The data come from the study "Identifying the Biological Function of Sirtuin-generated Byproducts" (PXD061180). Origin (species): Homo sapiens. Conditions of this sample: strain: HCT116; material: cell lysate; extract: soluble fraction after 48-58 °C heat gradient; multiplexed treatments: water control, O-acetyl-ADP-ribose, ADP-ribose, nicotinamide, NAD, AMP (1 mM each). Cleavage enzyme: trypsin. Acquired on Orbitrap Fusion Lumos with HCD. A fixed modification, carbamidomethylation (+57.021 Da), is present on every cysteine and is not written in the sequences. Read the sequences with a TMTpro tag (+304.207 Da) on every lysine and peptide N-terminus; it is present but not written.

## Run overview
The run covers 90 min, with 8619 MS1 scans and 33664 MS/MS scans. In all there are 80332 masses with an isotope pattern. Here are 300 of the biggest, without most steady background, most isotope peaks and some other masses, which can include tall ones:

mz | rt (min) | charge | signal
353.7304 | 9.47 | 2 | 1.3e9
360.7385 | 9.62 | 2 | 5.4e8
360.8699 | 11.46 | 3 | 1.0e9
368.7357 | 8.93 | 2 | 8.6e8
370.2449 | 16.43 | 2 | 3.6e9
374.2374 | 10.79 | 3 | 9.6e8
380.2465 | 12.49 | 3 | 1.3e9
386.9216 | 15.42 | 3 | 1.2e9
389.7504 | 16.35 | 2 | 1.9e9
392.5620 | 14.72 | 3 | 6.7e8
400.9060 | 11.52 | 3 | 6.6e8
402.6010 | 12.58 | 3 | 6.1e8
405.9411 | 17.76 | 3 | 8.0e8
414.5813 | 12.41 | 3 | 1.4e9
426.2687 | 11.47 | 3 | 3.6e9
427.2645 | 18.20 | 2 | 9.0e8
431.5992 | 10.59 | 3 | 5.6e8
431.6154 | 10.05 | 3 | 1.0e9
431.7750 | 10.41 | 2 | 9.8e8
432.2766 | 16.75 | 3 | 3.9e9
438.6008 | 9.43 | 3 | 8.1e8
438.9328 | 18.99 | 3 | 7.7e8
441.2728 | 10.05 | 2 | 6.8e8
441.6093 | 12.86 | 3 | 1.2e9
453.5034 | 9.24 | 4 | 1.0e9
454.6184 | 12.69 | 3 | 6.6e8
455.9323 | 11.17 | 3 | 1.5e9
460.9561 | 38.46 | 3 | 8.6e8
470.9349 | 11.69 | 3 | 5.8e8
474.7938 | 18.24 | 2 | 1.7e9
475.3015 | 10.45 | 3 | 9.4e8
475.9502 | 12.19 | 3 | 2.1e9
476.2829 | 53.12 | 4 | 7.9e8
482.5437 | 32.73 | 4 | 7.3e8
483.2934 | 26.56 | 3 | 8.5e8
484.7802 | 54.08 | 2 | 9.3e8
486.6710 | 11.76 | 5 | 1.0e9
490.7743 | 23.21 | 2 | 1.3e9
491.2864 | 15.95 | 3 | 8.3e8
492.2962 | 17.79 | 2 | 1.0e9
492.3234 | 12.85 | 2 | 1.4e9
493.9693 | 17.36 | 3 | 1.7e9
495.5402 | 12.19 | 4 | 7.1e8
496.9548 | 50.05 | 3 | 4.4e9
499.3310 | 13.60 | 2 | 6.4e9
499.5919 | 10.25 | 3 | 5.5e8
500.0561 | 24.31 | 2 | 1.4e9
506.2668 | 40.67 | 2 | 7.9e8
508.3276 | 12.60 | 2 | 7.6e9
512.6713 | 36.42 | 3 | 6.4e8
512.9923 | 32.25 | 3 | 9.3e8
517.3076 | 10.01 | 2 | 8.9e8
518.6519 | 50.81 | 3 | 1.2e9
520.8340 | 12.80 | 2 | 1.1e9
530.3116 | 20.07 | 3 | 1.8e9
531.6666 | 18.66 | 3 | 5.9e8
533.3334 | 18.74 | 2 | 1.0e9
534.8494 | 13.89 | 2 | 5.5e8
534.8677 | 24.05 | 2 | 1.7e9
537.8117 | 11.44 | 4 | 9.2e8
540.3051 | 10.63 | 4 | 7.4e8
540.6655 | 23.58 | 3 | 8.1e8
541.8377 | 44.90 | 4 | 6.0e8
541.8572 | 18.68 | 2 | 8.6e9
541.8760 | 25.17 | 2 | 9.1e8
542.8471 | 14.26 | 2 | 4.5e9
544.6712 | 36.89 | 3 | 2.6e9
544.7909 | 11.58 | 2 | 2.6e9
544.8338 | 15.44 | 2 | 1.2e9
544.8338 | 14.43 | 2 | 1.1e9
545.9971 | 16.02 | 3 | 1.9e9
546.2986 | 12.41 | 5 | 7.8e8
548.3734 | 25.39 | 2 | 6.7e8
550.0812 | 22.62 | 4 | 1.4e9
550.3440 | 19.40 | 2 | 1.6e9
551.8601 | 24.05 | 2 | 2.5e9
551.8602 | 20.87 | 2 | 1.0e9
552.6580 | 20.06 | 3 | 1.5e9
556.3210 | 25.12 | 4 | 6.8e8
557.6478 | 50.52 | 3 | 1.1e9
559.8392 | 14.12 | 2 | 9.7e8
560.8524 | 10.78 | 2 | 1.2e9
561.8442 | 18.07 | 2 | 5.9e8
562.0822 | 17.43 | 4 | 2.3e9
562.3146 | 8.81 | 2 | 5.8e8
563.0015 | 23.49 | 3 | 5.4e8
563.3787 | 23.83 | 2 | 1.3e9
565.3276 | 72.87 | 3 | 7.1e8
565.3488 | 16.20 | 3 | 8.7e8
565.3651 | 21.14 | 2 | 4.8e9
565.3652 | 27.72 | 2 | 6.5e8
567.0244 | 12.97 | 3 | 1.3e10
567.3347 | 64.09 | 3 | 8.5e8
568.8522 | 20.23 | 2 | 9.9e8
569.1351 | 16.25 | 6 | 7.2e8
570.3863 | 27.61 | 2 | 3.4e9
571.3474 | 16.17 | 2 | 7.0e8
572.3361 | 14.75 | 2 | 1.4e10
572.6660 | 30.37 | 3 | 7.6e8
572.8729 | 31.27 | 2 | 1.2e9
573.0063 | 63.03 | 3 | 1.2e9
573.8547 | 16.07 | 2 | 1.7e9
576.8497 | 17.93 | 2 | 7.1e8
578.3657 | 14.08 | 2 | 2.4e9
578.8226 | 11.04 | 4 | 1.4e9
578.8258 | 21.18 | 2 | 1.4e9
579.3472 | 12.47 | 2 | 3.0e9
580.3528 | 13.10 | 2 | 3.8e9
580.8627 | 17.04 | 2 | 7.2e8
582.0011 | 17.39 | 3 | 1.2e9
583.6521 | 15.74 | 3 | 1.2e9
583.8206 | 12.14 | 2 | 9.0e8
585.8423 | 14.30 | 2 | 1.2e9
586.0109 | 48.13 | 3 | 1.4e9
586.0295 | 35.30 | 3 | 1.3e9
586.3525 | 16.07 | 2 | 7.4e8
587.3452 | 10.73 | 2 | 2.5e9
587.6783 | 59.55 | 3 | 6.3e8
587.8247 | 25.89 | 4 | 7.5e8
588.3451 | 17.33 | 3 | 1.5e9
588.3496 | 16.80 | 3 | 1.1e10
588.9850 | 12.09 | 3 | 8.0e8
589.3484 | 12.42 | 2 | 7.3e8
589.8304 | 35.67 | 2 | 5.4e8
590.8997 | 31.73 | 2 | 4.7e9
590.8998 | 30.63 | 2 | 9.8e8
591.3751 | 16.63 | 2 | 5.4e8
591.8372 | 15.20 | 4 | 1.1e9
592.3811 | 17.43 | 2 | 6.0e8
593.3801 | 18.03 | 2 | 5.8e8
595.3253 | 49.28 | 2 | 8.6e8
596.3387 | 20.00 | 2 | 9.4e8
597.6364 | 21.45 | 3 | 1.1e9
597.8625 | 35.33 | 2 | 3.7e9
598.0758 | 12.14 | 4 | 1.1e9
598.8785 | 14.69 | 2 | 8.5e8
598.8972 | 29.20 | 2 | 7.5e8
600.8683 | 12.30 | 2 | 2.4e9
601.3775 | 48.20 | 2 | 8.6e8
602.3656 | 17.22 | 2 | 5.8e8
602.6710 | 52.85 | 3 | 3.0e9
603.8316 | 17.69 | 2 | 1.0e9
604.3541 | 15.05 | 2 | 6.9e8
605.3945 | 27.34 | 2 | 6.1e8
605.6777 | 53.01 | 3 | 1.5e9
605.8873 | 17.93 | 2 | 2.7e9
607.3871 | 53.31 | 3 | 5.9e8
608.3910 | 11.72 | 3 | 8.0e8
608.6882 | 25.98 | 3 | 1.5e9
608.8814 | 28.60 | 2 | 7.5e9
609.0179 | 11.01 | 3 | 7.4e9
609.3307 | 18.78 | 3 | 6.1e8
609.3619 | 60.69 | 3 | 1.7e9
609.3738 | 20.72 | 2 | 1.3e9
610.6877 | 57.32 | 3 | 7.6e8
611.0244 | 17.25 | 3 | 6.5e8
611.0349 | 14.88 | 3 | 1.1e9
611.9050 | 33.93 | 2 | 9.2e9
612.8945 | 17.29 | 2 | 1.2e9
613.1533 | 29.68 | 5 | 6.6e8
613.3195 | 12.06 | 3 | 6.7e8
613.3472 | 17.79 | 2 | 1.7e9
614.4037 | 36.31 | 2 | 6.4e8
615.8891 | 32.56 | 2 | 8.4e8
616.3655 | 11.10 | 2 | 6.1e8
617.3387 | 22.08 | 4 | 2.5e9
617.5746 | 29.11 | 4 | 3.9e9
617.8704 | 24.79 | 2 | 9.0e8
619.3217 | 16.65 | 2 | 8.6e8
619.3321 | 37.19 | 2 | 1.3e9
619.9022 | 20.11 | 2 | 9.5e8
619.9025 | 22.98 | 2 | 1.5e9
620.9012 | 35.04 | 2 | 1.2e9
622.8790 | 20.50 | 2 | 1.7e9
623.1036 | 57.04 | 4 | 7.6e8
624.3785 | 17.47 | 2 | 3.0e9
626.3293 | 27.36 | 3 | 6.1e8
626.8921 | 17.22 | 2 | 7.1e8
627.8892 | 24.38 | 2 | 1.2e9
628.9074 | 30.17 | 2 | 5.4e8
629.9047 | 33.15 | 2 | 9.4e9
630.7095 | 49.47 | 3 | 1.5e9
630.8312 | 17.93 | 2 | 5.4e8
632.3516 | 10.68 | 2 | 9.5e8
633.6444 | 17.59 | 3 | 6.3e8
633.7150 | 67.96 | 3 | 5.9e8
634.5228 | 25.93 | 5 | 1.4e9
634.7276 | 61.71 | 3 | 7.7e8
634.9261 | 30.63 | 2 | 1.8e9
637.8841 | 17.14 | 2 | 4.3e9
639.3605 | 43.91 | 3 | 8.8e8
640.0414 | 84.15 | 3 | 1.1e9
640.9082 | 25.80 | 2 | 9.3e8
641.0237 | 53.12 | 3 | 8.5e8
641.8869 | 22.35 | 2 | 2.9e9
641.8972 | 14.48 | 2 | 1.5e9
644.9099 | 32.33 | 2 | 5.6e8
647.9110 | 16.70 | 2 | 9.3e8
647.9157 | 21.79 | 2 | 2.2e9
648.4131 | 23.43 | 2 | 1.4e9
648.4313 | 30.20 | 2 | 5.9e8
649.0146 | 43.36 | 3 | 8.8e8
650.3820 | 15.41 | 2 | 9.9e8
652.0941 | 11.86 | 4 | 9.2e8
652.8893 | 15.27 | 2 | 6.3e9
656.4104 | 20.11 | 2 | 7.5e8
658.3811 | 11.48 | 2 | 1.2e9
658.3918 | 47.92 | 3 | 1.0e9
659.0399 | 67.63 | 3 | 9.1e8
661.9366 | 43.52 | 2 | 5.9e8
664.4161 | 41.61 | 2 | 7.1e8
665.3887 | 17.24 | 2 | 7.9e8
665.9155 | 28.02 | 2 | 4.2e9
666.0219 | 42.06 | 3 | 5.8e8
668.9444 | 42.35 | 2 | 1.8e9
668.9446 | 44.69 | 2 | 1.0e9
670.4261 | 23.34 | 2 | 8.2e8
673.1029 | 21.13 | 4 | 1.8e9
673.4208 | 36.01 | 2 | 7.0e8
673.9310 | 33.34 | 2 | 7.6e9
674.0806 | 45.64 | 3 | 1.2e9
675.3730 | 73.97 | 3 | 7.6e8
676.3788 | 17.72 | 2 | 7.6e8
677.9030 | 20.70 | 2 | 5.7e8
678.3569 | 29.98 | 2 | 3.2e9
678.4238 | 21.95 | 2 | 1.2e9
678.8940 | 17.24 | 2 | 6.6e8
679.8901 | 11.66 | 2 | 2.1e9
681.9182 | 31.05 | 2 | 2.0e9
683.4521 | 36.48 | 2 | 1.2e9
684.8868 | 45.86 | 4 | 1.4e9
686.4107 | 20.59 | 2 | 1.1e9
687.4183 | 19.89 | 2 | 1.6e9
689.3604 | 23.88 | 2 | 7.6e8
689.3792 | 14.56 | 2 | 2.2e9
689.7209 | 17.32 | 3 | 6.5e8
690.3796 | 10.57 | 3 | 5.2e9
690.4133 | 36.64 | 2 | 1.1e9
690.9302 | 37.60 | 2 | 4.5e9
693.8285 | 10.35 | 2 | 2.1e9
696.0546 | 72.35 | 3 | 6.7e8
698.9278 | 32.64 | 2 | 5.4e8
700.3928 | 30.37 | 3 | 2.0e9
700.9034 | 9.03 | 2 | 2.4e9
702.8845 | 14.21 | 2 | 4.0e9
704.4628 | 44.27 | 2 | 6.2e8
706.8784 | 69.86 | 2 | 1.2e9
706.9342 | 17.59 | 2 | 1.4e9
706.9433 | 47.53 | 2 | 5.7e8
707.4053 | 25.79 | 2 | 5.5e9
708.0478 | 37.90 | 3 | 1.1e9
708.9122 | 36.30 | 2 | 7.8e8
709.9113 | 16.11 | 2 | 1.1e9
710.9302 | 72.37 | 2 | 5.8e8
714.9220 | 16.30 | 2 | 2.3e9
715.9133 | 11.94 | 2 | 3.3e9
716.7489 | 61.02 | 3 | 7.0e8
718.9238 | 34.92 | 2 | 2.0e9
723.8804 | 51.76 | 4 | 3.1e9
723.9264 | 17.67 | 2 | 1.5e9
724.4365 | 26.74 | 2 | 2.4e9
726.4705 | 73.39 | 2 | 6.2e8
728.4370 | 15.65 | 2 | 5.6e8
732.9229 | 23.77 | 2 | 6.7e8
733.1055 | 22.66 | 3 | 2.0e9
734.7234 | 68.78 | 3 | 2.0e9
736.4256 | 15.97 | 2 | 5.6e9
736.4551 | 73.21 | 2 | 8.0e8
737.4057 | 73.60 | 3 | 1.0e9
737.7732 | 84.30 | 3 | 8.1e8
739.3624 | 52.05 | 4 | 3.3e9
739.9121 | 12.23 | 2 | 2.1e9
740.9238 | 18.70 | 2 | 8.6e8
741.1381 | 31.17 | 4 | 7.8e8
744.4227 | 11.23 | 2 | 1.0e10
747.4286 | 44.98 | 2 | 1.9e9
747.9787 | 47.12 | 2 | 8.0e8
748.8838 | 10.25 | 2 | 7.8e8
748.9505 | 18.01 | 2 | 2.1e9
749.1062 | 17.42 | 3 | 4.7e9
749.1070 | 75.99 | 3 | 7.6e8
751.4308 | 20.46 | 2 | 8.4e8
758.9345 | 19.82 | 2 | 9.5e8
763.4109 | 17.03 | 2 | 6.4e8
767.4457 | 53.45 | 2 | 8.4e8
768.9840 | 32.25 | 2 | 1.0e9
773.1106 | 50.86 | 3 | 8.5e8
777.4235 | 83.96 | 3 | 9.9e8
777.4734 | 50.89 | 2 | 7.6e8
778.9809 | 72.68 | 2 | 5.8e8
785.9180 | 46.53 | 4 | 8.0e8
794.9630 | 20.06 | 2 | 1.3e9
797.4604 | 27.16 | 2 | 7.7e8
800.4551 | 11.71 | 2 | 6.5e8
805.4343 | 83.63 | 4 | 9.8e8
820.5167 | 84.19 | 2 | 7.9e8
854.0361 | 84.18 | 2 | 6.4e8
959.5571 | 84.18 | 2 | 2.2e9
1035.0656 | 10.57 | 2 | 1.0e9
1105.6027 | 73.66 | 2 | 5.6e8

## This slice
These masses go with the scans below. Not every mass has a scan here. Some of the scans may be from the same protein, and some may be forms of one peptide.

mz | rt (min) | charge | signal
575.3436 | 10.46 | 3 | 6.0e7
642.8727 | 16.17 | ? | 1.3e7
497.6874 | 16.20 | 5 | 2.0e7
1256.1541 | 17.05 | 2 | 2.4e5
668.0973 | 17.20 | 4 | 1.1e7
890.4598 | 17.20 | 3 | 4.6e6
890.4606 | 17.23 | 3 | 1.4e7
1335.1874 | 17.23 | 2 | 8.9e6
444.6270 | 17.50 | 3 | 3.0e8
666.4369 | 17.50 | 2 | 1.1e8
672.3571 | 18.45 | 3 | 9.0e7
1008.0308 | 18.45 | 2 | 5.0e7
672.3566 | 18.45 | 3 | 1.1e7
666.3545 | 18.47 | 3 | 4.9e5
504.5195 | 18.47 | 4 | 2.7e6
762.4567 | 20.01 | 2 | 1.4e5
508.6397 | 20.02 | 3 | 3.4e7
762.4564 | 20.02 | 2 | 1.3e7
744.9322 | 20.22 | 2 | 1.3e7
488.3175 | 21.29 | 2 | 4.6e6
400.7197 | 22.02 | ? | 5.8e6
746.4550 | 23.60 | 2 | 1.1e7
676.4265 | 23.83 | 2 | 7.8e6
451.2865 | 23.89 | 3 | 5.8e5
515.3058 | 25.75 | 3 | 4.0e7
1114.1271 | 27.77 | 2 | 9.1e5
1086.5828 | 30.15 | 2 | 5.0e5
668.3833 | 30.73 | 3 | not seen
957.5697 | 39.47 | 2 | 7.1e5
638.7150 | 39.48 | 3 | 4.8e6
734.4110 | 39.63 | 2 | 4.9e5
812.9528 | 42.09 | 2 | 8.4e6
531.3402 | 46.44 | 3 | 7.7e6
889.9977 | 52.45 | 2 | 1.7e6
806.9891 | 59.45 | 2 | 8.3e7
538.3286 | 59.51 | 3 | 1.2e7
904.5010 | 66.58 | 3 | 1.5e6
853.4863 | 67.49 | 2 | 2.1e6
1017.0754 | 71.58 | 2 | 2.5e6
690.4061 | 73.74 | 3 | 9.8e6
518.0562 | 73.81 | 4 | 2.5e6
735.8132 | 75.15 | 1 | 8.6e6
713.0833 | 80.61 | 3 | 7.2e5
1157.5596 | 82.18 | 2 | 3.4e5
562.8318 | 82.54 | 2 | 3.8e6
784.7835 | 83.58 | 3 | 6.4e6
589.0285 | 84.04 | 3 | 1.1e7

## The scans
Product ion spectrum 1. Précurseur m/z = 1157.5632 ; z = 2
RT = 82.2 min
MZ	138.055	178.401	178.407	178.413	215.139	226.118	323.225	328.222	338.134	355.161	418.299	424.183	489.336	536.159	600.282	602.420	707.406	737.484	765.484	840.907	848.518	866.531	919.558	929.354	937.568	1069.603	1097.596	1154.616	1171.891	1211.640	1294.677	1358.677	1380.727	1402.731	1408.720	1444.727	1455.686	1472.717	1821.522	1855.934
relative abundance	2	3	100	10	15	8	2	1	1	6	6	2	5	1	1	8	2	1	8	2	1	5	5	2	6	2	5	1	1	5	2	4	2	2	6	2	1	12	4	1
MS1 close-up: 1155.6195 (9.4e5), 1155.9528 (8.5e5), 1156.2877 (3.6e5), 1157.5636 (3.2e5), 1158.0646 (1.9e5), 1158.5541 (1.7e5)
Interpreted peaks:
y2	215.139
b11	1472.717
b3	602.420
b4	765.484
b6	937.568
internal-PQE	355.161
b1	418.299
b11-64	1408.720
b7	1097.596
b9	1211.640
b6-18	919.558
b5	866.531
b2	489.336
b10	1358.677
b10-64	1294.677
a7	1069.603
a11	1444.727
b8	1154.616
b5-18	848.518
a4	737.484
y3	328.222
b11-17	1455.686
Sequences that fit:
  LALYTACGGM[Oxidation]NPQECLPV - 0.99

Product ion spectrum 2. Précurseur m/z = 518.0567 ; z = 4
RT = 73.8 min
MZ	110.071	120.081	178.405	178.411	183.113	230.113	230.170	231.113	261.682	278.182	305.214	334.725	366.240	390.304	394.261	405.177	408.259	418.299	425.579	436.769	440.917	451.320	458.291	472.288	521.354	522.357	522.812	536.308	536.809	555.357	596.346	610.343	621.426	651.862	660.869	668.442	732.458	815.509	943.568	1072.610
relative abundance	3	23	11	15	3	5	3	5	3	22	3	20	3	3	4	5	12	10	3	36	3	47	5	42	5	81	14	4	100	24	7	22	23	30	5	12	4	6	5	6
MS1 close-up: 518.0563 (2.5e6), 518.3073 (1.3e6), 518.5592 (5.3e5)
Interpreted peaks:
b7^2	536.809
y2	522.357
y1	451.320
b6^2	472.288
b5^2	436.769
b9-18^2	651.862
b2	555.357
imm. F	120.081
y3	621.426
b8^2	610.343
b2^2	278.182
b3^2	334.725
b4^2	408.259
b3	668.442
b1	418.299
b7	1072.610
b4	815.509
b9^2	660.869
internal-TQ	230.113
internal-FGAE	405.177
b6	943.568
y4-17	732.458
cleaved tag	305.214
imm. H	110.071
y2^2	261.682
a1	390.304
Sequences that fit:
  IHLFGAEFTQVAK - 0.99

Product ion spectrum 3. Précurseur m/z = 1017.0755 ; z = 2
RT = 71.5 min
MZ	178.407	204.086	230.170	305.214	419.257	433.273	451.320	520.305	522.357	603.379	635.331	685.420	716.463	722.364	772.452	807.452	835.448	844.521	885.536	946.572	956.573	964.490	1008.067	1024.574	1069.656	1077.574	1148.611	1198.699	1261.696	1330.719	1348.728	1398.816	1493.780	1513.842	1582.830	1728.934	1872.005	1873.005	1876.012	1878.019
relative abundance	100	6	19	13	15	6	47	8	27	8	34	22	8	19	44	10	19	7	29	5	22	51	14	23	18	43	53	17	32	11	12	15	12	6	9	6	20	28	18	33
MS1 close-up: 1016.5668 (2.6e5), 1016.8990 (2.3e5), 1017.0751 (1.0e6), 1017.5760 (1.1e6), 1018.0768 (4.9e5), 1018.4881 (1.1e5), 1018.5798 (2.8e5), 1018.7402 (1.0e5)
Interpreted peaks:
b8	1148.611
b6	964.490
y1	451.320
y4	772.452
b7	1077.574
b3	635.331
b9	1261.696
y5	885.536
y2	522.357
y3	685.420
y6	956.573
b4	722.364
b5	835.448
y7	1069.656
y8	1198.699
y10	1398.816
b1	419.257
parent-18^2	1008.067
cleaved tag	305.214
b10	1348.728
b11-18	1493.780
b10-18	1330.719
a5	807.452
b12	1582.830
b2	520.305
y11	1513.842
Sequences that fit:
  NTDSIELALSYAK - 0.99

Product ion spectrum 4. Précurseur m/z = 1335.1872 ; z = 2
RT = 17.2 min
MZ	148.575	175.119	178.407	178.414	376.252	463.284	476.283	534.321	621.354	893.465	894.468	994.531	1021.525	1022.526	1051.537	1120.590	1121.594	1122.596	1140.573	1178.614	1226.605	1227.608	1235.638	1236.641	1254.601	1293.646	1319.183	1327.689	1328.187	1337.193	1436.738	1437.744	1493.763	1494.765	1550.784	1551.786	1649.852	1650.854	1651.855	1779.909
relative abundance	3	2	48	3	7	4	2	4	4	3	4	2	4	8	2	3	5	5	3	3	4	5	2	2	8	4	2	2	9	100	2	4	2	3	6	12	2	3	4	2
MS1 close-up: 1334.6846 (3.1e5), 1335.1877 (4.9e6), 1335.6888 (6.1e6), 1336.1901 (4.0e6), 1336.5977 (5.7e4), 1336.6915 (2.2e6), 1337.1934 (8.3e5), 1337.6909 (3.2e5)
Interpreted peaks:
b1	376.252
b3	534.321
b2	463.284
b9	1021.525
b4	621.354
b10	1120.590
b8	893.465
y4	476.283
y1	175.119
y11	1051.537
Sequences that fit:
  ASASGSGAQVGGPISSGSSASSVTVTR - 0.90

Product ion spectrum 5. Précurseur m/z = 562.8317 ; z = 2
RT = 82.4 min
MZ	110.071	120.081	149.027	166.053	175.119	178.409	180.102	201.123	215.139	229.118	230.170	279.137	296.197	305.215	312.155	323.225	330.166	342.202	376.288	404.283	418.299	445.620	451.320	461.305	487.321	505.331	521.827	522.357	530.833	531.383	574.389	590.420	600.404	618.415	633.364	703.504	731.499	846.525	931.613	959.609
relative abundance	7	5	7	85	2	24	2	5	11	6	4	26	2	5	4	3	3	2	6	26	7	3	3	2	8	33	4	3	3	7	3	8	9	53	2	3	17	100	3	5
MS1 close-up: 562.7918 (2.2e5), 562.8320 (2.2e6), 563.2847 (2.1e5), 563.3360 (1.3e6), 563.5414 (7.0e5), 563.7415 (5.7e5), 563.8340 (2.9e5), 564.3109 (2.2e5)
Interpreted peaks:
b5	846.525
y1	166.053
b3	618.415
b2	505.331
b1	404.283
y2	279.137
b4	731.499
y2-64	215.139
b3-18	600.404
a3	590.420
b2-18	487.321
a1	376.288
internal-LD	229.118
cleaved tag	305.215
internal-LD-28	201.123
b6	959.609
a4	703.504
parent-64^2	530.833
y3-64	330.166
a6	931.613
internal-LLD	342.202
Sequences that fit:
  VTLLDLM[Oxidation] - 0.99

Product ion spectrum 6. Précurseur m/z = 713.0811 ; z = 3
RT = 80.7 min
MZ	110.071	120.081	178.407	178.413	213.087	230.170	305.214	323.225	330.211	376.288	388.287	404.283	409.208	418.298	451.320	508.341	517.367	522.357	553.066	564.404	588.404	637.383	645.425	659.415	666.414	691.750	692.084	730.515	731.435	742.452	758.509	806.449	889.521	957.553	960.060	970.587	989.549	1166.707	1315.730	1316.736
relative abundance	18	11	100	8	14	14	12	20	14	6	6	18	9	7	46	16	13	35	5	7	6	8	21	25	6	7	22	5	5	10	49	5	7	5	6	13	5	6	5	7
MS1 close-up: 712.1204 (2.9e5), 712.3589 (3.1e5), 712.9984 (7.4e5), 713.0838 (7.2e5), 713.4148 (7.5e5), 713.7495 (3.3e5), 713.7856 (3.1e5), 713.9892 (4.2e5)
Interpreted peaks:
b5	758.509
y1	451.320
y2	522.357
y3	659.415
b4	645.425
b1	404.283
imm. H	110.071
y3^2	330.211
internal-PD	213.087
b7	970.587
b2	517.367
cleaved tag	305.214
imm. F	120.081
y4-64	742.452
parent-64^3	691.750
y9-64 M+1	1316.736
y5-64	889.521
b3	588.404
a1	376.288
b9-18	1166.707
a5	730.515
y9-64	1315.730
y4	806.449
Sequences that fit:
  VIAGLPDLTFM[Oxidation]HAK - 0.99

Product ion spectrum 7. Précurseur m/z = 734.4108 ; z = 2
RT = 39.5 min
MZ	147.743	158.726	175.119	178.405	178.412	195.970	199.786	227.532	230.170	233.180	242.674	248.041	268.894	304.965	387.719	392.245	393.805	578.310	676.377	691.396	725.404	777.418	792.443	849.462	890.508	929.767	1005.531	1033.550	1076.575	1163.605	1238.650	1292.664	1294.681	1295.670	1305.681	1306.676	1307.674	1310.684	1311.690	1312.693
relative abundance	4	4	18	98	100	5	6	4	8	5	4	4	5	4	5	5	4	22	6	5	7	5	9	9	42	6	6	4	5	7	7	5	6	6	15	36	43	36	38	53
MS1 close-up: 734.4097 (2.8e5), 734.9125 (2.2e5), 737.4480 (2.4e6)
Interpreted peaks:
y8	890.508
b3	578.310
y1	175.119
b6	849.462
b5	792.443
parent-18^2	725.404
y9	1005.531
y6	676.377
b1	392.245
y10	1076.575
y7	777.418
b4	691.396
b8	1033.550
Sequences that fit:
  SADITGPSFIR - 0.99

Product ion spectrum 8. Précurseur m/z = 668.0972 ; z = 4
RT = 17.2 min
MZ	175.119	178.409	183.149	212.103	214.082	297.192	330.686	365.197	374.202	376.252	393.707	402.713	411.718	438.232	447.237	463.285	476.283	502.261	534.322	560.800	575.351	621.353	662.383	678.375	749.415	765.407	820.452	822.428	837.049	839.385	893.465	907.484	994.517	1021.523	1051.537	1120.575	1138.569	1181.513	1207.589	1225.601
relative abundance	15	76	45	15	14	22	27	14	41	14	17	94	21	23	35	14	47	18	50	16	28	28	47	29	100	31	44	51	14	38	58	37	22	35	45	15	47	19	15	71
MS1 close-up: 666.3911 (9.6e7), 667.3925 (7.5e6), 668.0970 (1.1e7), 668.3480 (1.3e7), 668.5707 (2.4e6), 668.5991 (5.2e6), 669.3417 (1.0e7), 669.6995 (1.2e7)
The same neutral mass as scan 4, in a different charge state and at about the same time. Shared peaks include that scan's b2, b3, b4, b8, b9, y1, y4 and y11.
Interpreted peaks:
y7	749.415
y13	1225.601
b8	893.465
b7	822.428
b3	534.322
y12	1138.569
y6	662.383
y4	476.283
y11	1051.537
y8	820.452
y9	907.484
b9	1021.523
b6	765.407
b5	678.375
y5	575.351
b4	621.353
y10	994.517
y1	175.119
internal-GGP	212.103
y13-18	1207.589
b1	376.252
b2	463.285
Sequences that fit:
  ASASGSGAQVGGPISSGSSASSVTVTR - 0.99

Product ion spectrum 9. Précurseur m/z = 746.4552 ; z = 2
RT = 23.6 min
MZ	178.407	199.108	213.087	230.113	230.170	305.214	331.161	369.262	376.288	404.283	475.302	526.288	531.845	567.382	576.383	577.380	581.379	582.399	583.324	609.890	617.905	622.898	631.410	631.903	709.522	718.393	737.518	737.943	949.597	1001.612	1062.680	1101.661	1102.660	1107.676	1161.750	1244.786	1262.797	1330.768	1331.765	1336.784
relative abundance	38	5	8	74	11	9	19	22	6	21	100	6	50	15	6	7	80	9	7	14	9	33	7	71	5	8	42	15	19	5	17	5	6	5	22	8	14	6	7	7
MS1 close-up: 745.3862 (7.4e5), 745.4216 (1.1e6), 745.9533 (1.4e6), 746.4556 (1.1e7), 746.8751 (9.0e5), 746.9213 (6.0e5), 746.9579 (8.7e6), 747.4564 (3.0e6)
Interpreted peaks:
b5^2	581.379
y2	230.113
b6^2	631.903
b4^2	531.845
b1	737.518
b6-18^2	622.898
b5	1161.750
b3	949.597
y3	331.161
b4	1062.680
parent-17^2	737.943
b6	1262.797
cleaved tag	305.214
y2-17	213.087
b6-18	1244.786
y5-17	526.288
internal-TP	199.108
a1	709.522
Sequences that fit:
  KPDIVTPN - 0.98

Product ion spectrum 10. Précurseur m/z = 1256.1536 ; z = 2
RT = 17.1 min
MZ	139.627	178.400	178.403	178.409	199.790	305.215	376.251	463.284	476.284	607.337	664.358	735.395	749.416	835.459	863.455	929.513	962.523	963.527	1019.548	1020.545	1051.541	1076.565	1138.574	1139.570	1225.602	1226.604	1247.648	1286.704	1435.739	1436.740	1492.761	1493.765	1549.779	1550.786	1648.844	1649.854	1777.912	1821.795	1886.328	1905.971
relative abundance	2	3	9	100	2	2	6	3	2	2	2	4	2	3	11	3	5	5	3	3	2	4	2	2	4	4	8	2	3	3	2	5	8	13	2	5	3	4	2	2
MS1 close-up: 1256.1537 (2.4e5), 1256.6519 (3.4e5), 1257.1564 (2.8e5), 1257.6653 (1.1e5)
Compared with scan 8, this peptide measures about 158.07 Da lighter. Recurring here: that scan's b1, b2, y4, y7, y11, y12 and y13. Shifted by that mass: that scan's b6 to 607.337 (b4 here), b7 to 664.358 (b5 here), b8 to 735.395 (b6 here), b9 to 863.455 (b7 here).
Interpreted peaks:
y17 M+1	1550.786
b7	863.455
y17	1549.779
parent-17^2	1247.648
b1	376.251
b8 M+1	963.527
b8	962.523
y13 M+1	1226.604
b10	1076.565
b6	735.395
y13	1225.602
b2	463.284
a7	835.459
y15 M+1	1436.740
b9 M+1	1020.545
b9	1019.548
y15	1435.739
y16	1492.761
y12 M+1	1139.570
y12	1138.574
y7	749.416
y4	476.284
cleaved tag	305.215
b4	607.337
b5	664.358
y18	1648.844
y11	1051.541
b12	1286.704
Sequences that fit:
  ASGSGAQVGGPISSGSSASSVTVTR - 0.99

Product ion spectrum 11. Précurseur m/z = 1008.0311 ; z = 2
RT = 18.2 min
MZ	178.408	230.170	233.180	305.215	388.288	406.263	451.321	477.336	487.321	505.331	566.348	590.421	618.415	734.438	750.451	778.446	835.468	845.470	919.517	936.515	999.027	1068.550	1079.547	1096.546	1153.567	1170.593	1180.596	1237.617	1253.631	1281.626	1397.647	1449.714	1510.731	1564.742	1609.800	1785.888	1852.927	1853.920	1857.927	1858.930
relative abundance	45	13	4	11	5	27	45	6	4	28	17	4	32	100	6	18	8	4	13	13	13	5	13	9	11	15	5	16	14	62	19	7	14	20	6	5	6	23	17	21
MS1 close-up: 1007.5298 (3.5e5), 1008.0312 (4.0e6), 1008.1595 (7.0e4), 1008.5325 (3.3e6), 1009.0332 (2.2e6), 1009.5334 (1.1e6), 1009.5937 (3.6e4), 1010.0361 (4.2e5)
Interpreted peaks:
y4	734.438
b9	1281.626
y1	451.321
b3	618.415
b2	505.331
b1	406.263
b12	1564.742
y10	1397.647
b4	778.446
y2	566.348
y9	1237.617
a9	1253.631
y11	1510.731
y6	919.517
y7	1079.547
parent-18^2	999.027
b6	936.515
b8	1153.567
cleaved tag	305.215
b7	1096.546
b5	835.468
b11	1449.714
y12	1609.800
a4	750.451
a2	477.336
y8	1180.596
a7	1068.550
b2-18	487.321
y5-17	845.470
a3	590.421
Sequences that fit:
  TVLCGTCGQPADK - 0.99

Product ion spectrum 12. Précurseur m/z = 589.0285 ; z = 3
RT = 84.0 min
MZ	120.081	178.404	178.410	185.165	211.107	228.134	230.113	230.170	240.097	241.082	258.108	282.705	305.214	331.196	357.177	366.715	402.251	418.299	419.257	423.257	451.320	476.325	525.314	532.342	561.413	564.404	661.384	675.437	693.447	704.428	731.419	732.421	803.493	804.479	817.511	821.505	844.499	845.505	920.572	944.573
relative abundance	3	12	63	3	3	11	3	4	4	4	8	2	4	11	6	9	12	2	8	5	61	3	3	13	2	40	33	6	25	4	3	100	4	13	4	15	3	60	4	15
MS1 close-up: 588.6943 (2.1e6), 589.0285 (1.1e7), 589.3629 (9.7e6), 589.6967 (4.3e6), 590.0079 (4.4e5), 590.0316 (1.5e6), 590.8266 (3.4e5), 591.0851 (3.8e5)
Interpreted peaks:
b4	732.421
y1	451.320
b5	845.505
y2	564.404
b3	661.384
y3	693.447
b6	944.573
y4	821.505
y4-17	804.479
b2	532.342
y4-18^2	402.251
internal-VQ	228.134
internal-QE	258.108
b1	419.257
y3-18	675.437
internal-VQE	357.177
y5	920.572
a4	704.428
y4-18	803.493
internal-QE-18	240.097
cleaved tag	305.214
a5	817.511
internal-QE-28	230.113
y2^2	282.705
Sequences that fit:
  NLEAIVQEIK - 0.99

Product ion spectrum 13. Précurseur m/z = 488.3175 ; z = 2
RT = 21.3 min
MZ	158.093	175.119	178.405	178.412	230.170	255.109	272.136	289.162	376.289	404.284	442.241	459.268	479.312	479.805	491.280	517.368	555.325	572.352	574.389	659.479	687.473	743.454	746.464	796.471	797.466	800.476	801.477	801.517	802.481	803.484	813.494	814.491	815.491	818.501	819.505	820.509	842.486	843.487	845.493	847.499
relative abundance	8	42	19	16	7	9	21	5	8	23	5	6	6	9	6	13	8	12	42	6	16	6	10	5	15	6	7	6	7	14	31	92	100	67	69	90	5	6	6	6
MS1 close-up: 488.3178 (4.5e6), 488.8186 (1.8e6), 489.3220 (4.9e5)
Interpreted peaks: nothing assigned
Sequences that fit: unknown

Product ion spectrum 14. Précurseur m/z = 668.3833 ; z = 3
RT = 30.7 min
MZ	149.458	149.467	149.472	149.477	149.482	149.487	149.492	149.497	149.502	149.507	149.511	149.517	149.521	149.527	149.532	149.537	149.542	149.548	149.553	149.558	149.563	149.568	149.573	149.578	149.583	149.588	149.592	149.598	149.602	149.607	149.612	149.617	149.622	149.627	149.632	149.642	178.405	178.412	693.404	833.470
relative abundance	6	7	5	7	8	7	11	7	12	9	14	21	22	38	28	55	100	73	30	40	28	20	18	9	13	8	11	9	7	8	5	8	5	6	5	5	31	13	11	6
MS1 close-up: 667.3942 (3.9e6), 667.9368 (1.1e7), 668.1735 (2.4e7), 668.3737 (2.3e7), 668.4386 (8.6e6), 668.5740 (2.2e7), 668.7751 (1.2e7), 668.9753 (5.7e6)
Interpreted peaks:
y7	693.404
b5	833.470
Sequences that fit:
  TLEGQLVQHPGPGIPR - 0.55
  GLSPAM[Oxidation]SPALQRLVSR - 0.15

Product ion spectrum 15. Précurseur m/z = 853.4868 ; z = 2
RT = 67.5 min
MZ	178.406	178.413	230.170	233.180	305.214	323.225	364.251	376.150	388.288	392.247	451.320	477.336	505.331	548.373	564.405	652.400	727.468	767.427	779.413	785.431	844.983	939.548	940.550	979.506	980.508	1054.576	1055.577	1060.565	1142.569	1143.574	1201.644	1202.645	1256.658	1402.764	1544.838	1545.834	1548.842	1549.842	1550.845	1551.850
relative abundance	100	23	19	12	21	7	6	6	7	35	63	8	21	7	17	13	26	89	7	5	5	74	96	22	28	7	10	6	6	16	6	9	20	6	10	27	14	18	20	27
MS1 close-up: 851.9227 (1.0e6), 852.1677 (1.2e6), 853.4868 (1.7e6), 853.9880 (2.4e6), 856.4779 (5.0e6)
Interpreted peaks:
b4	767.427
y5	939.548
y1	451.320
b1	392.247
y3	727.468
b6	979.506
b2	505.331
cleaved tag	305.214
y2	564.405
b3	652.400
a2	477.336
y6	1054.576
b7	1142.569
internal-PDY	376.150
y7	1201.644
a1	364.251
Sequences that fit:
  SIFDPDYIK - 0.99

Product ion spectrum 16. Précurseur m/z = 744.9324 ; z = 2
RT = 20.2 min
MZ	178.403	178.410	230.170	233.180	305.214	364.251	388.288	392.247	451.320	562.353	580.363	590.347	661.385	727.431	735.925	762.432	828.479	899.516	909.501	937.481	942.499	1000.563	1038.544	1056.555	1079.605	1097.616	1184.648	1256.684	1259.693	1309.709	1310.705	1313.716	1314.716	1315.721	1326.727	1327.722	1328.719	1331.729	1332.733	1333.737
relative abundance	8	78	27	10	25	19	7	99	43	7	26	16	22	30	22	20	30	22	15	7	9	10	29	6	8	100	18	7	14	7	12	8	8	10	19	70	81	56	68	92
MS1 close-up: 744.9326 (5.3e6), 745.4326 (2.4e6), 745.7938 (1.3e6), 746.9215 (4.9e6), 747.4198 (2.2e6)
Interpreted peaks:
y7	1097.616
b1	392.247
y1	451.320
y3	727.431
y4	828.479
b7	1038.544
y2	580.363
cleaved tag	305.214
b4	661.385
parent-18^2	735.925
y5	899.516
b5	762.432
a1	364.251
b3	590.347
b6	909.501
y6	1000.563
y7-18	1079.605
a3	562.353
Sequences that fit:
  SPTATFEK - 0.99

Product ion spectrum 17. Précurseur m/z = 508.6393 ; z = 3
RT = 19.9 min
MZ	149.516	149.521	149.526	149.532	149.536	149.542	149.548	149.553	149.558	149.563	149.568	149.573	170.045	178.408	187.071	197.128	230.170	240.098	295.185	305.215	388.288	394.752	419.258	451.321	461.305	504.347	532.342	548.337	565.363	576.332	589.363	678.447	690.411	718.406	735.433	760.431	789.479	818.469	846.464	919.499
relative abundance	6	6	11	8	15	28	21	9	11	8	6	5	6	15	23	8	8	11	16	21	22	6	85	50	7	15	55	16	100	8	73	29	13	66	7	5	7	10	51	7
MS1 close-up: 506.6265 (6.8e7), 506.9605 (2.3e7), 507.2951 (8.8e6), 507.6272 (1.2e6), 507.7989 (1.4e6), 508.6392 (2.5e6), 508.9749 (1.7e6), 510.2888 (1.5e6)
Interpreted peaks:
y2	565.363
b1	419.258
b3	589.363
b4	718.406
b2	532.342
b5	846.464
y1	451.321
y3	678.447
internal-GE	187.071
cleaved tag	305.215
y2-17	548.337
a2	504.347
a4	690.411
a5	818.469
y4-17	789.479
Sequences that fit:
  NIGEQLNK - 0.99

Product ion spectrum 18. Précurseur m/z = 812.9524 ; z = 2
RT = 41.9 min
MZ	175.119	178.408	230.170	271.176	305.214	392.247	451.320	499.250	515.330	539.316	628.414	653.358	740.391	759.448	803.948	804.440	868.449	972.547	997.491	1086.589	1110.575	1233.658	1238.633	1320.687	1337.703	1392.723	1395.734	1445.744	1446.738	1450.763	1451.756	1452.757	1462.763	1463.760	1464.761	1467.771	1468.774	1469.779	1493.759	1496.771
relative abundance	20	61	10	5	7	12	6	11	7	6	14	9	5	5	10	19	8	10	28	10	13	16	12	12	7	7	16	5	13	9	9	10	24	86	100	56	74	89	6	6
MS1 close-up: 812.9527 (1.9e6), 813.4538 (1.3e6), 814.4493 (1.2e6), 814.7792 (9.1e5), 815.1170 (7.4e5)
Interpreted peaks:
b6	997.491
y1	175.119
parent-17^2	804.440
y10	1233.658
y5	628.414
b7	1110.575
b1	392.247
b9-17	1320.687
b8	1238.633
internal-QEIQ	499.250
y9	1086.589
parent-18^2	803.948
y8	972.547
b3	653.358
b5	868.449
b9	1337.703
y4	515.330
cleaved tag	305.214
b2	539.316
y2-17	271.176
b4	740.391
Sequences that fit:
  SFNSQEIQVLR - 0.99

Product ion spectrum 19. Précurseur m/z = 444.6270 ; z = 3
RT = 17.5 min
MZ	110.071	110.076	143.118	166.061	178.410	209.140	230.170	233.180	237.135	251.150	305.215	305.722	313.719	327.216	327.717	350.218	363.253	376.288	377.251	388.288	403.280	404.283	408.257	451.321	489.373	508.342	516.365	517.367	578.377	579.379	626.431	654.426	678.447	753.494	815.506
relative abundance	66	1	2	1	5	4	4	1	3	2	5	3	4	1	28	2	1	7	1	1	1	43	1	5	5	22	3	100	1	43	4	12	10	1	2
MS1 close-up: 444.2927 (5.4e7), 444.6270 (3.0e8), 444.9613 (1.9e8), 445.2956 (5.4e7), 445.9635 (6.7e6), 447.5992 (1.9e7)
Interpreted peaks:
b2	517.367
imm. H	110.071
b1	404.283
y3	579.379
b3^2	327.717
y2	508.342
b3	654.426
y4	678.447
a1	376.288
y1	451.321
cleaved tag	305.215
a2	489.373
a3	626.431
internal-HV-28	209.140
internal-HV	237.135
internal-IHV	350.218
internal-IH	251.150
y5	815.506
b4^2	377.251
b4	753.494
y5^2	408.257
Sequences that fit:
  VIHVAGK - 0.99

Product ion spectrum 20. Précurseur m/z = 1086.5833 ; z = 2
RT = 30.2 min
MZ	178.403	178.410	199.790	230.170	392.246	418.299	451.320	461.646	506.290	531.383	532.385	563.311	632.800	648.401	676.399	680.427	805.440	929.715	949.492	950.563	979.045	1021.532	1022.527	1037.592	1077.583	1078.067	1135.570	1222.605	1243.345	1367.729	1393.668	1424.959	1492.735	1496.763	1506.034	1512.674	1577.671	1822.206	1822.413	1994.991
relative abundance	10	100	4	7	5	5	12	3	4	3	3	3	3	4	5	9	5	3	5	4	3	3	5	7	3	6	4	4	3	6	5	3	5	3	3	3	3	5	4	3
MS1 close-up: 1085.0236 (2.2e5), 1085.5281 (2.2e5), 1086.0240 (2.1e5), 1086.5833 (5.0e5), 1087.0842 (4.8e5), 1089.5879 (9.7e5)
Interpreted peaks:
y1	451.320
y3	680.427
y7	1037.592
parent-17^2	1078.067
y10	1367.729
b12	1492.735
b1	392.246
b7	949.492
b4	676.399
b5	805.440
b11	1393.668
y6	950.563
b2	506.290
b9	1222.605
b8	1135.570
a4	648.401
y11	1496.763
b3	563.311
parent-18^2	1077.583
Sequences that fit:
  SNGLEGSWSGNVTQK - 0.99

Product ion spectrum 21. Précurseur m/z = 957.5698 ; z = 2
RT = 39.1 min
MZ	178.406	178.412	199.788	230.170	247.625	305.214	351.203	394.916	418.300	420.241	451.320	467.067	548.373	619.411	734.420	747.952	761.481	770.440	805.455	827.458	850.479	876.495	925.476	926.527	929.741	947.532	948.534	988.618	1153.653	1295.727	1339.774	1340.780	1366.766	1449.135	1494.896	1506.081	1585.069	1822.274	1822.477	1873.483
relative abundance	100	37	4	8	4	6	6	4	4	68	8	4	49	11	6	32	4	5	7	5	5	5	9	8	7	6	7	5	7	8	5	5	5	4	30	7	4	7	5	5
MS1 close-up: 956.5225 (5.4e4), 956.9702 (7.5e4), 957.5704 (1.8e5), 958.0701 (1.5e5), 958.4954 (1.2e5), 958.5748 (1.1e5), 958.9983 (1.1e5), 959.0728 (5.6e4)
Interpreted peaks:
b1	420.241
y2	548.373
y14^2	747.952
y14	1494.896
y3	619.411
b7	926.527
b12	1295.727
y1	451.320
b10	1153.653
cleaved tag	305.214
internal-PPGV	351.203
b13	1366.766
b5	770.440
y8	988.618
b6	827.458
y5	761.481
Sequences that fit:
  DPPGVGVAGVAAAPK - 0.99

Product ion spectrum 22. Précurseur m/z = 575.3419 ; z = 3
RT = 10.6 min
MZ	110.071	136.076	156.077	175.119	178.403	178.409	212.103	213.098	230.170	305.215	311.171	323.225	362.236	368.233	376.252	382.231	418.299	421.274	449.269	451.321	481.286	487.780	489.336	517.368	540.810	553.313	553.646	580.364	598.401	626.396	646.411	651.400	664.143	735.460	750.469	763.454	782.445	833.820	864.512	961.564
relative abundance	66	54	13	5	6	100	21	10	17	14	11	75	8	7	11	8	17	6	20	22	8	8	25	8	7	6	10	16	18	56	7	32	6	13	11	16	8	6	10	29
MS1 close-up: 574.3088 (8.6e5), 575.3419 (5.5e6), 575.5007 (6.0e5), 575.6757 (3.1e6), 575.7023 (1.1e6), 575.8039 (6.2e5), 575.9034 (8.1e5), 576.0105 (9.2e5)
Interpreted peaks:
imm. H	110.071
b3	626.396
y3	651.400
y6	961.564
b2	489.336
y1	451.321
internal-PN	212.103
a3	598.401
b4	763.454
y2	580.364
cleaved tag	305.215
a4	735.460
b1	376.252
internal-PNV	311.171
y4	750.469
y5	864.512
b4^2	382.231
y6^2	481.286
b6^2	487.780
y7-18^2	540.810
Sequences that fit:
  AIHHPNVAEK - 0.99

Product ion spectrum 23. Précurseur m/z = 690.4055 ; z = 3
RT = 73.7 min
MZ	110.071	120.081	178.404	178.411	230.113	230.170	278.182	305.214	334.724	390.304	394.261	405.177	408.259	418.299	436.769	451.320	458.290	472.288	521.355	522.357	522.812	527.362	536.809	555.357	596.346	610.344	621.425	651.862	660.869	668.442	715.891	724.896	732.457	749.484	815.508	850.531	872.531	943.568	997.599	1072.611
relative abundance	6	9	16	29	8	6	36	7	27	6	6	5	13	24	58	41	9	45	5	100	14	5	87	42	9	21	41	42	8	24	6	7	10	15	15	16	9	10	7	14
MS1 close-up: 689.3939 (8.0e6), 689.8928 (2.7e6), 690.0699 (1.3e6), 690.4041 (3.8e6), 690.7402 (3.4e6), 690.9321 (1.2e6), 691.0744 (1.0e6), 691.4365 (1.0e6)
Same neutral mass as scan 2, at another charge and at about the same time. Recurring here: scan 2's b6^2, b7, b7^2, b8^2, b9^2, y1, y2 and y3.
Interpreted peaks:
y2	522.357
b7^2	536.809
b5^2	436.769
b6^2	472.288
b9-18^2	651.862
b2	555.357
y1	451.320
y3	621.425
b2^2	278.182
b3^2	334.724
b1	418.299
b3	668.442
b8^2	610.344
y5	850.531
b4	815.508
y4	749.484
b7	1072.611
b4^2	408.259
b6	943.568
y4-17	732.457
imm. F	120.081
b5	872.531
b9^2	660.869
internal-TQ	230.113
y6	997.599
b10^2	724.896
cleaved tag	305.214
b10-18^2	715.891
imm. H	110.071
a1	390.304
internal-FGAE	405.177
a2	527.362
Sequences that fit:
  IHLFGAEFTQVAK - 0.99

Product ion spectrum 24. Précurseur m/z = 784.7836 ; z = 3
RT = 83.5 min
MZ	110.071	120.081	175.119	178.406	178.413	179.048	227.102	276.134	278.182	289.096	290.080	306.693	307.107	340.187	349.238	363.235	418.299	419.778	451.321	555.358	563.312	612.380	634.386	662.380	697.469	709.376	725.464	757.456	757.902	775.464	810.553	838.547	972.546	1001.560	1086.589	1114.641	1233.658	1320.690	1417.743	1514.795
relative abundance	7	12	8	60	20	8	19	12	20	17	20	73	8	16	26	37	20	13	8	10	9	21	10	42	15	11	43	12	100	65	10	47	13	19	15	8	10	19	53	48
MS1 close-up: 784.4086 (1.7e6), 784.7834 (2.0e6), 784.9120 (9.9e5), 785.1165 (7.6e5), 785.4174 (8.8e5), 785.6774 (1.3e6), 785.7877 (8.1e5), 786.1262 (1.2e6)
Against scan 18, this peptide measures about 727.44 Da heavier. Shared peaks include scan 18's y1, y8, y9 and y10.
Interpreted peaks:
y13^2	757.902
b3^2	306.693
y12	1417.743
y13	1514.795
b5	838.547
b4	725.464
b4^2	363.235
b3	612.380
b2^2	278.182
b1	418.299
y11	1320.690
a4	697.469
y9	1086.589
y8	972.546
b5^2	419.778
imm. F	120.081
y6	757.456
y12^2	709.376
y10	1233.658
b2	555.358
a5	810.553
y1	175.119
imm. H	110.071
Sequences that fit:
  IHGLLPPSFNSQEIQVLR - 0.99

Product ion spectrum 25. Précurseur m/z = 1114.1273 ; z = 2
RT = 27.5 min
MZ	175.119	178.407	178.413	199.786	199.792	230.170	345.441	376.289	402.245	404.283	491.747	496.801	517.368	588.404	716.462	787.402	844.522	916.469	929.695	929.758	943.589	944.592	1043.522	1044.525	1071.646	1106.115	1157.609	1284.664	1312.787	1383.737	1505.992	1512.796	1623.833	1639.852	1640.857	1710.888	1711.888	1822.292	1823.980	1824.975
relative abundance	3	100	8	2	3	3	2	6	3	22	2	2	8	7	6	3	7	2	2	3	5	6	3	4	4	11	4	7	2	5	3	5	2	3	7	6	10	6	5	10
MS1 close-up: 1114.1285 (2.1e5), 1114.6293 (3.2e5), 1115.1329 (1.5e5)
Interpreted peaks:
b1	404.283
y14 M+1	1711.888
y15 M+1	1824.975
b2	517.368
b5	844.522
b3	588.404
y10	1284.664
a1	376.289
y14	1710.888
b4	716.462
y11	1383.737
b6	943.589
y15	1823.980
y8 M+1	1044.525
b7	1071.646
y1	175.119
y13	1639.852
y8	1043.522
y3	402.245
y6	787.402
b9	1312.787
Sequences that fit:
  VIAQQVQLQQQQEQVR - 0.99

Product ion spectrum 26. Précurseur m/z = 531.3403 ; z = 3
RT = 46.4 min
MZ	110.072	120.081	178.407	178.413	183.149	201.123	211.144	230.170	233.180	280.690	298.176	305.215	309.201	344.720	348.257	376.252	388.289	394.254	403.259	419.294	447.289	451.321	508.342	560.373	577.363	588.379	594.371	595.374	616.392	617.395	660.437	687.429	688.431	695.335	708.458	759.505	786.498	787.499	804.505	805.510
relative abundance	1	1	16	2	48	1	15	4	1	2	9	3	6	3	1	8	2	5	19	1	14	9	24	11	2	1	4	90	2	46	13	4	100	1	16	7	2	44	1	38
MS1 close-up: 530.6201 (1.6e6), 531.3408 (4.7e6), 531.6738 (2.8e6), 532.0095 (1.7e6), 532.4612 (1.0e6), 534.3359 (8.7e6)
Interpreted peaks:
b5	688.431
y3	595.374
internal-PI-28	183.149
b4	617.395
b6	787.499
y5	805.510
y2	508.342
y5^2	403.259
y4	708.458
internal-PI	211.144
b2	447.289
a5	660.437
b3	560.373
y1	451.321
internal-PIS	298.176
b1	376.252
a6	759.505
y5-18^2	394.254
cleaved tag	305.215
y3-18	577.363
internal-IS	201.123
a1	348.257
a2	419.294
Sequences that fit:
  AALGAVPISGK - 0.99

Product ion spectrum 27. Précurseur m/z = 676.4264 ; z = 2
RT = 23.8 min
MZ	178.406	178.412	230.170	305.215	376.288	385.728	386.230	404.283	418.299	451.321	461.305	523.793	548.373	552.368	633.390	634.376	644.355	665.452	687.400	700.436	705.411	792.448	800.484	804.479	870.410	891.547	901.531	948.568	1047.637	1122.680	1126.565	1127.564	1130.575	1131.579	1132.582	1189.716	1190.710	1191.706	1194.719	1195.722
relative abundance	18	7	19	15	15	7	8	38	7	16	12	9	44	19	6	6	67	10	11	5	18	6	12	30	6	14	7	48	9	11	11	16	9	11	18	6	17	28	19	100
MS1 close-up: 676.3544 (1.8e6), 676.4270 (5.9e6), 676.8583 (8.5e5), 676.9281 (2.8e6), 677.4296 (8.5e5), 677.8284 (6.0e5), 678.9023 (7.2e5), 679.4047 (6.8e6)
Interpreted peaks:
y2	548.373
b5	804.479
b4	705.411
y1	451.321
cleaved tag	305.215
b4-18	687.400
b6	901.531
b3	634.376
Sequences that fit:
  SLEAVPK - 0.95

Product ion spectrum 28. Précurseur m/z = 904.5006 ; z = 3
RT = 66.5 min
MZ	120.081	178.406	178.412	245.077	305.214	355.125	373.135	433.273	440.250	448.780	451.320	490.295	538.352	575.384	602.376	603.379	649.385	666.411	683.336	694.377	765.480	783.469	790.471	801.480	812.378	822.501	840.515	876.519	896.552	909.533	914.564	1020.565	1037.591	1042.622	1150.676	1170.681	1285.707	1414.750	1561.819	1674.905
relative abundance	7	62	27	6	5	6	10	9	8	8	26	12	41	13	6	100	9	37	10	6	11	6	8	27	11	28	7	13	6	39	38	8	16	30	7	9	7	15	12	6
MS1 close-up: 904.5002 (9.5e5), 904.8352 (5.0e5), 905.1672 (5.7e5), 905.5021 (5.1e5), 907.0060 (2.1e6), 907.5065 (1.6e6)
Interpreted peaks:
b3	603.379
y2	538.352
y6	909.533
b6	914.564
y3	666.411
b7	1042.622
y5	822.501
b5	801.480
y1	451.320
y7	1037.591
b10	1414.750
a3	575.384
b11	1561.819
b2	490.295
y4	765.480
internal-PTLQQD	683.336
internal-QDE	373.135
b1	433.273
b8	1170.681
y7-17	1020.565
internal-PTLQ	440.250
b9	1285.707
y8	1150.676
imm. F	120.081
b5-18	783.469
internal-DE	245.077
b6-18	896.552
internal-QDE-18	355.125
b12	1674.905
cleaved tag	305.214
Sequences that fit:
  QGLPTLQQDEFLQSGVQSK - 0.99

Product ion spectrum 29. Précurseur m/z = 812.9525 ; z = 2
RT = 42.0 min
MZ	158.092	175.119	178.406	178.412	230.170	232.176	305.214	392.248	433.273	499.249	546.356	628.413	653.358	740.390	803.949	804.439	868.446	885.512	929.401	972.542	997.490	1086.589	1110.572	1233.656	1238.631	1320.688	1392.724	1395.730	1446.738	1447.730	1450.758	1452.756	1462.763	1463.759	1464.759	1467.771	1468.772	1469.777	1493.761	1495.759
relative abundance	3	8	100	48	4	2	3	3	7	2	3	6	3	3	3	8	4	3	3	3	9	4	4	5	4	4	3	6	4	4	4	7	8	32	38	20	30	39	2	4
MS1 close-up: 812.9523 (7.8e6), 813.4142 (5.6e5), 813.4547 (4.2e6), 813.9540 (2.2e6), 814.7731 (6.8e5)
The same precursor as scan 18 and at about the same time. The peaks in common include scan 18's b6, b7, b8, y1, y5, y8, y9 and y10.
Interpreted peaks:
b6	997.490
parent-17^2	804.439
y1	175.119
y5	628.413
y10	1233.656
b7	1110.572
y9	1086.589
b8	1238.631
b5	868.446
y8	972.542
cleaved tag	305.214
parent-18^2	803.949
b3	653.358
y1-17	158.092
b4	740.390
b1	392.248
y7	885.512
Sequences that fit:
  SFNSQEIQVLR - 0.99

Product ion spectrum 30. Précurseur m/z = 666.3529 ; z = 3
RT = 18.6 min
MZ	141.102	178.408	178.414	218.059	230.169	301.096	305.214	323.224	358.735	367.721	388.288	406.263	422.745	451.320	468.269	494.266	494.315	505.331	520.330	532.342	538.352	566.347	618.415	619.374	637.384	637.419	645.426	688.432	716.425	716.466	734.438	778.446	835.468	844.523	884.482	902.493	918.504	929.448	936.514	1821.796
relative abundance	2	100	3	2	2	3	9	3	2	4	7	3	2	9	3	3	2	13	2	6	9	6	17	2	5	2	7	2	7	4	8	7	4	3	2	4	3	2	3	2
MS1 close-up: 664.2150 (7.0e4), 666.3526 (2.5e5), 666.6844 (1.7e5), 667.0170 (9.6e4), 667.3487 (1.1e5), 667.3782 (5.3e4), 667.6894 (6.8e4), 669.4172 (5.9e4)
Interpreted peaks: nothing assigned
Sequences that fit: unknown

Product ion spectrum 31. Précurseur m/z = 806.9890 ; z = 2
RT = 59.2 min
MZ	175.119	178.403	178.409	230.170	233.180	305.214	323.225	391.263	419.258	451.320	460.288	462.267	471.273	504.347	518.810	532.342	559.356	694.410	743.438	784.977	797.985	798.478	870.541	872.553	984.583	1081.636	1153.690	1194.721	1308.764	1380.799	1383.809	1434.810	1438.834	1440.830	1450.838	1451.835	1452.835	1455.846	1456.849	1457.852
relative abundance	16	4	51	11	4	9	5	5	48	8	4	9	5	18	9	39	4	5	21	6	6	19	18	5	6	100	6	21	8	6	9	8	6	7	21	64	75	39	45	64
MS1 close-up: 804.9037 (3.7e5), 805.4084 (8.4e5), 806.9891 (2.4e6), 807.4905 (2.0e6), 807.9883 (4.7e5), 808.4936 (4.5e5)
Interpreted peaks:
y10	1081.636
b1	419.258
b2	532.342
y11	1194.721
b4	743.438
parent-17^2	798.478
a2	504.347
y8	870.541
y1	175.119
cleaved tag	305.214
parent-18^2	797.985
y9	984.583
b8	1153.690
a1	391.263
y4	460.288
y5	559.356
Sequences that fit:
  NLPNPTLVTIAR - 0.99

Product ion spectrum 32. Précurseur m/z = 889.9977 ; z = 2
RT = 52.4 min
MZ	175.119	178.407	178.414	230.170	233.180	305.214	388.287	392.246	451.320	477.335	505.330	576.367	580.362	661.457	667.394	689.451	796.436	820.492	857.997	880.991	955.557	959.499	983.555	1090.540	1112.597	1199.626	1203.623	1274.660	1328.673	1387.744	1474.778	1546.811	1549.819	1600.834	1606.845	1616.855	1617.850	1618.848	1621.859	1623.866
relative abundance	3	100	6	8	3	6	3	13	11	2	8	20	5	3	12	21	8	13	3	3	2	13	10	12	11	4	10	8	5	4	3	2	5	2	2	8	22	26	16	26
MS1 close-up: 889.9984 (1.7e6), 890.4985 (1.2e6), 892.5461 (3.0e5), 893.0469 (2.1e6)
Interpreted peaks:
b4	689.451
b3	576.367
b5	820.492
b1	392.246
y5	959.499
y6	1090.540
y3	667.394
b7	1112.597
y1	451.320
y7	1203.623
b6	983.555
y4	796.436
y8	1274.660
b2	505.330
cleaved tag	305.214
y2	580.362
b9	1328.673
y9	1387.744
b8	1199.626
a4	661.457
parent-18^2	880.991
a2	477.335
a6	955.557
Sequences that fit:
  SLALMYESEK - 0.99

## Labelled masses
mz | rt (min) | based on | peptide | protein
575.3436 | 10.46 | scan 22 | AIHHPNVAEK | Protease 1 (P15636) of Achromobacter lyticus, a contaminant
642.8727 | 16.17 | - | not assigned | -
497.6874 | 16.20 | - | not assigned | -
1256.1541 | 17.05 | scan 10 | ASGSGAQVGGPISSGSSASSVTVTR | LMNA
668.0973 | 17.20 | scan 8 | ASASGSGAQVGGPISSGSSASSVTVTR | LMNA
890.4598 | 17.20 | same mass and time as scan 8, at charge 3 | ASASGSGAQVGGPISSGSSASSVTVTR | LMNA
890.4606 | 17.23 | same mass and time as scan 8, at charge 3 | ASASGSGAQVGGPISSGSSASSVTVTR | LMNA
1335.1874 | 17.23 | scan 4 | ASASGSGAQVGGPISSGSSASSVTVTR | LMNA
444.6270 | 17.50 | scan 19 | VIHVAGK | ATXN10
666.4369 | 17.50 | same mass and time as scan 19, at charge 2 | VIHVAGK | ATXN10
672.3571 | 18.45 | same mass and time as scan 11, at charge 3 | TVLCGTCGQPADK | LMNA
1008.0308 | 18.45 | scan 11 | TVLCGTCGQPADK | LMNA
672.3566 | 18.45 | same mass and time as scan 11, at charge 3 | TVLCGTCGQPADK | LMNA
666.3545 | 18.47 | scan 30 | not assigned | -
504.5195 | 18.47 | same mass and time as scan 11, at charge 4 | TVLCGTCGQPADK | LMNA
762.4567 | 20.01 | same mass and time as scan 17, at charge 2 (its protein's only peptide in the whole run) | NIGEQLNK | TANK (rests on one peptide)
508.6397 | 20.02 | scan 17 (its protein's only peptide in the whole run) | NIGEQLNK | TANK (rests on one peptide)
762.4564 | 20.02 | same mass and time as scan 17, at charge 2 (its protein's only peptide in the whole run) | NIGEQLNK | TANK (rests on one peptide)
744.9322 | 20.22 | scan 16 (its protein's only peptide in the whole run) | SPTATFEK | GPBP1L1 (rests on one peptide)
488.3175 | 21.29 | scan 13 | not assigned | -
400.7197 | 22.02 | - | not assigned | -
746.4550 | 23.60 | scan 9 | KPDIVTPN | GYS1
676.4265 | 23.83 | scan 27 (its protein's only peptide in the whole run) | SLEAVPK | TBC1D2 (rests on one peptide)
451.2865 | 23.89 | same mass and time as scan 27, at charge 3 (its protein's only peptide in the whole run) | SLEAVPK | TBC1D2 (rests on one peptide)
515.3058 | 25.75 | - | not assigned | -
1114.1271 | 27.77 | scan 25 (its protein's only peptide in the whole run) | VIAQQVQLQQQQEQVR | TFAP4 (rests on one peptide)
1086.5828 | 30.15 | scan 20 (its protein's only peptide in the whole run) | SNGLEGSWSGNVTQK | JADE3 (rests on one peptide)
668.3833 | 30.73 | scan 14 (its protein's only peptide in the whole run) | TLEGQLVQHPGPGIPR (uncertain) | MYO18A, if the peptide is right (rests on one peptide)
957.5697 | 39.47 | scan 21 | DPPGVGVAGVAAAPK | ABL2
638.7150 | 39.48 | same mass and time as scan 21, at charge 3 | DPPGVGVAGVAAAPK | ABL2
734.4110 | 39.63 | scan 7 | SADITGPSFIR | ARHGAP29
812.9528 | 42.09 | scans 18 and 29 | SFNSQEIQVLR | ME1
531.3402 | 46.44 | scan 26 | AALGAVPISGK | ABL2
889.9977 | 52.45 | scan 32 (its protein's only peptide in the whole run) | SLALMYESEK | SNAP29 (rests on one peptide)
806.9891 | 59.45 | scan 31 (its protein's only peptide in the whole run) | NLPNPTLVTIAR | C5orf22 (rests on one peptide)
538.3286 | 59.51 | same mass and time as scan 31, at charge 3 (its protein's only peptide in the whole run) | NLPNPTLVTIAR | C5orf22 (rests on one peptide)
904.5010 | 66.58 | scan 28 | QGLPTLQQDEFLQSGVQSK | AFTPH
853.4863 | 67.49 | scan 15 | SIFDPDYIK | ARHGAP29
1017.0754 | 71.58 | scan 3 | NTDSIELALSYAK | ARHGAP29
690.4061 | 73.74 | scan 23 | IHLFGAEFTQVAK | ARHGAP29
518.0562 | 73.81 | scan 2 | IHLFGAEFTQVAK | ARHGAP29
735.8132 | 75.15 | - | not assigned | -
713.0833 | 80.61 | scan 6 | VIAGLPDLTFM[Oxidation]HAK | AFTPH
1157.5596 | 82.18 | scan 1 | LALYTACGGM[Oxidation]NPQECLPV | ME1
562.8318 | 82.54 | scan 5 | VTLLDLM[Oxidation] | ATXN10
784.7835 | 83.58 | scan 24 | IHGLLPPSFNSQEIQVLR | ME1
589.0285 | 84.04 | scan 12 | NLEAIVQEIK | ME1

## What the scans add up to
- Scans 1, 12, 18, 24 and 29: 4 peptides of NADP-dependent malic enzyme (ME1, P48163). These scans cover residues 40-57, 174-191 and 363-372 of its 572 residues.
- Scans 2, 3, 7, 15 and 23: 4 peptides of Rho GTPase-activating protein 29 (ARHGAP29, Q52LW3). These scans cover residues 38-46, 201-213, 521-531 and 666-678 of its 1261 residues.
- Scans 4, 8, 10 and 11: 3 peptides of Prelamin-A/C (LMNA, P02545). These scans cover residues 585-624 of its 664 residues.
- Scans 5 and 19: 2 peptides of Ataxin-10 (ATXN10, Q9UBB4). These scans cover residues 244-250 and 339-345 of its 475 residues.
- Scans 6 and 28: 2 peptides of Aftiphilin (AFTPH, Q6ULP2). These scans cover residues 315-333 and 903-916 of its 936 residues.
- Scans 21 and 26: 2 peptides of Tyrosine-protein kinase ABL2 (ABL2, P42684). These scans cover residues 875-889 and 1025-1035 of its 1182 residues.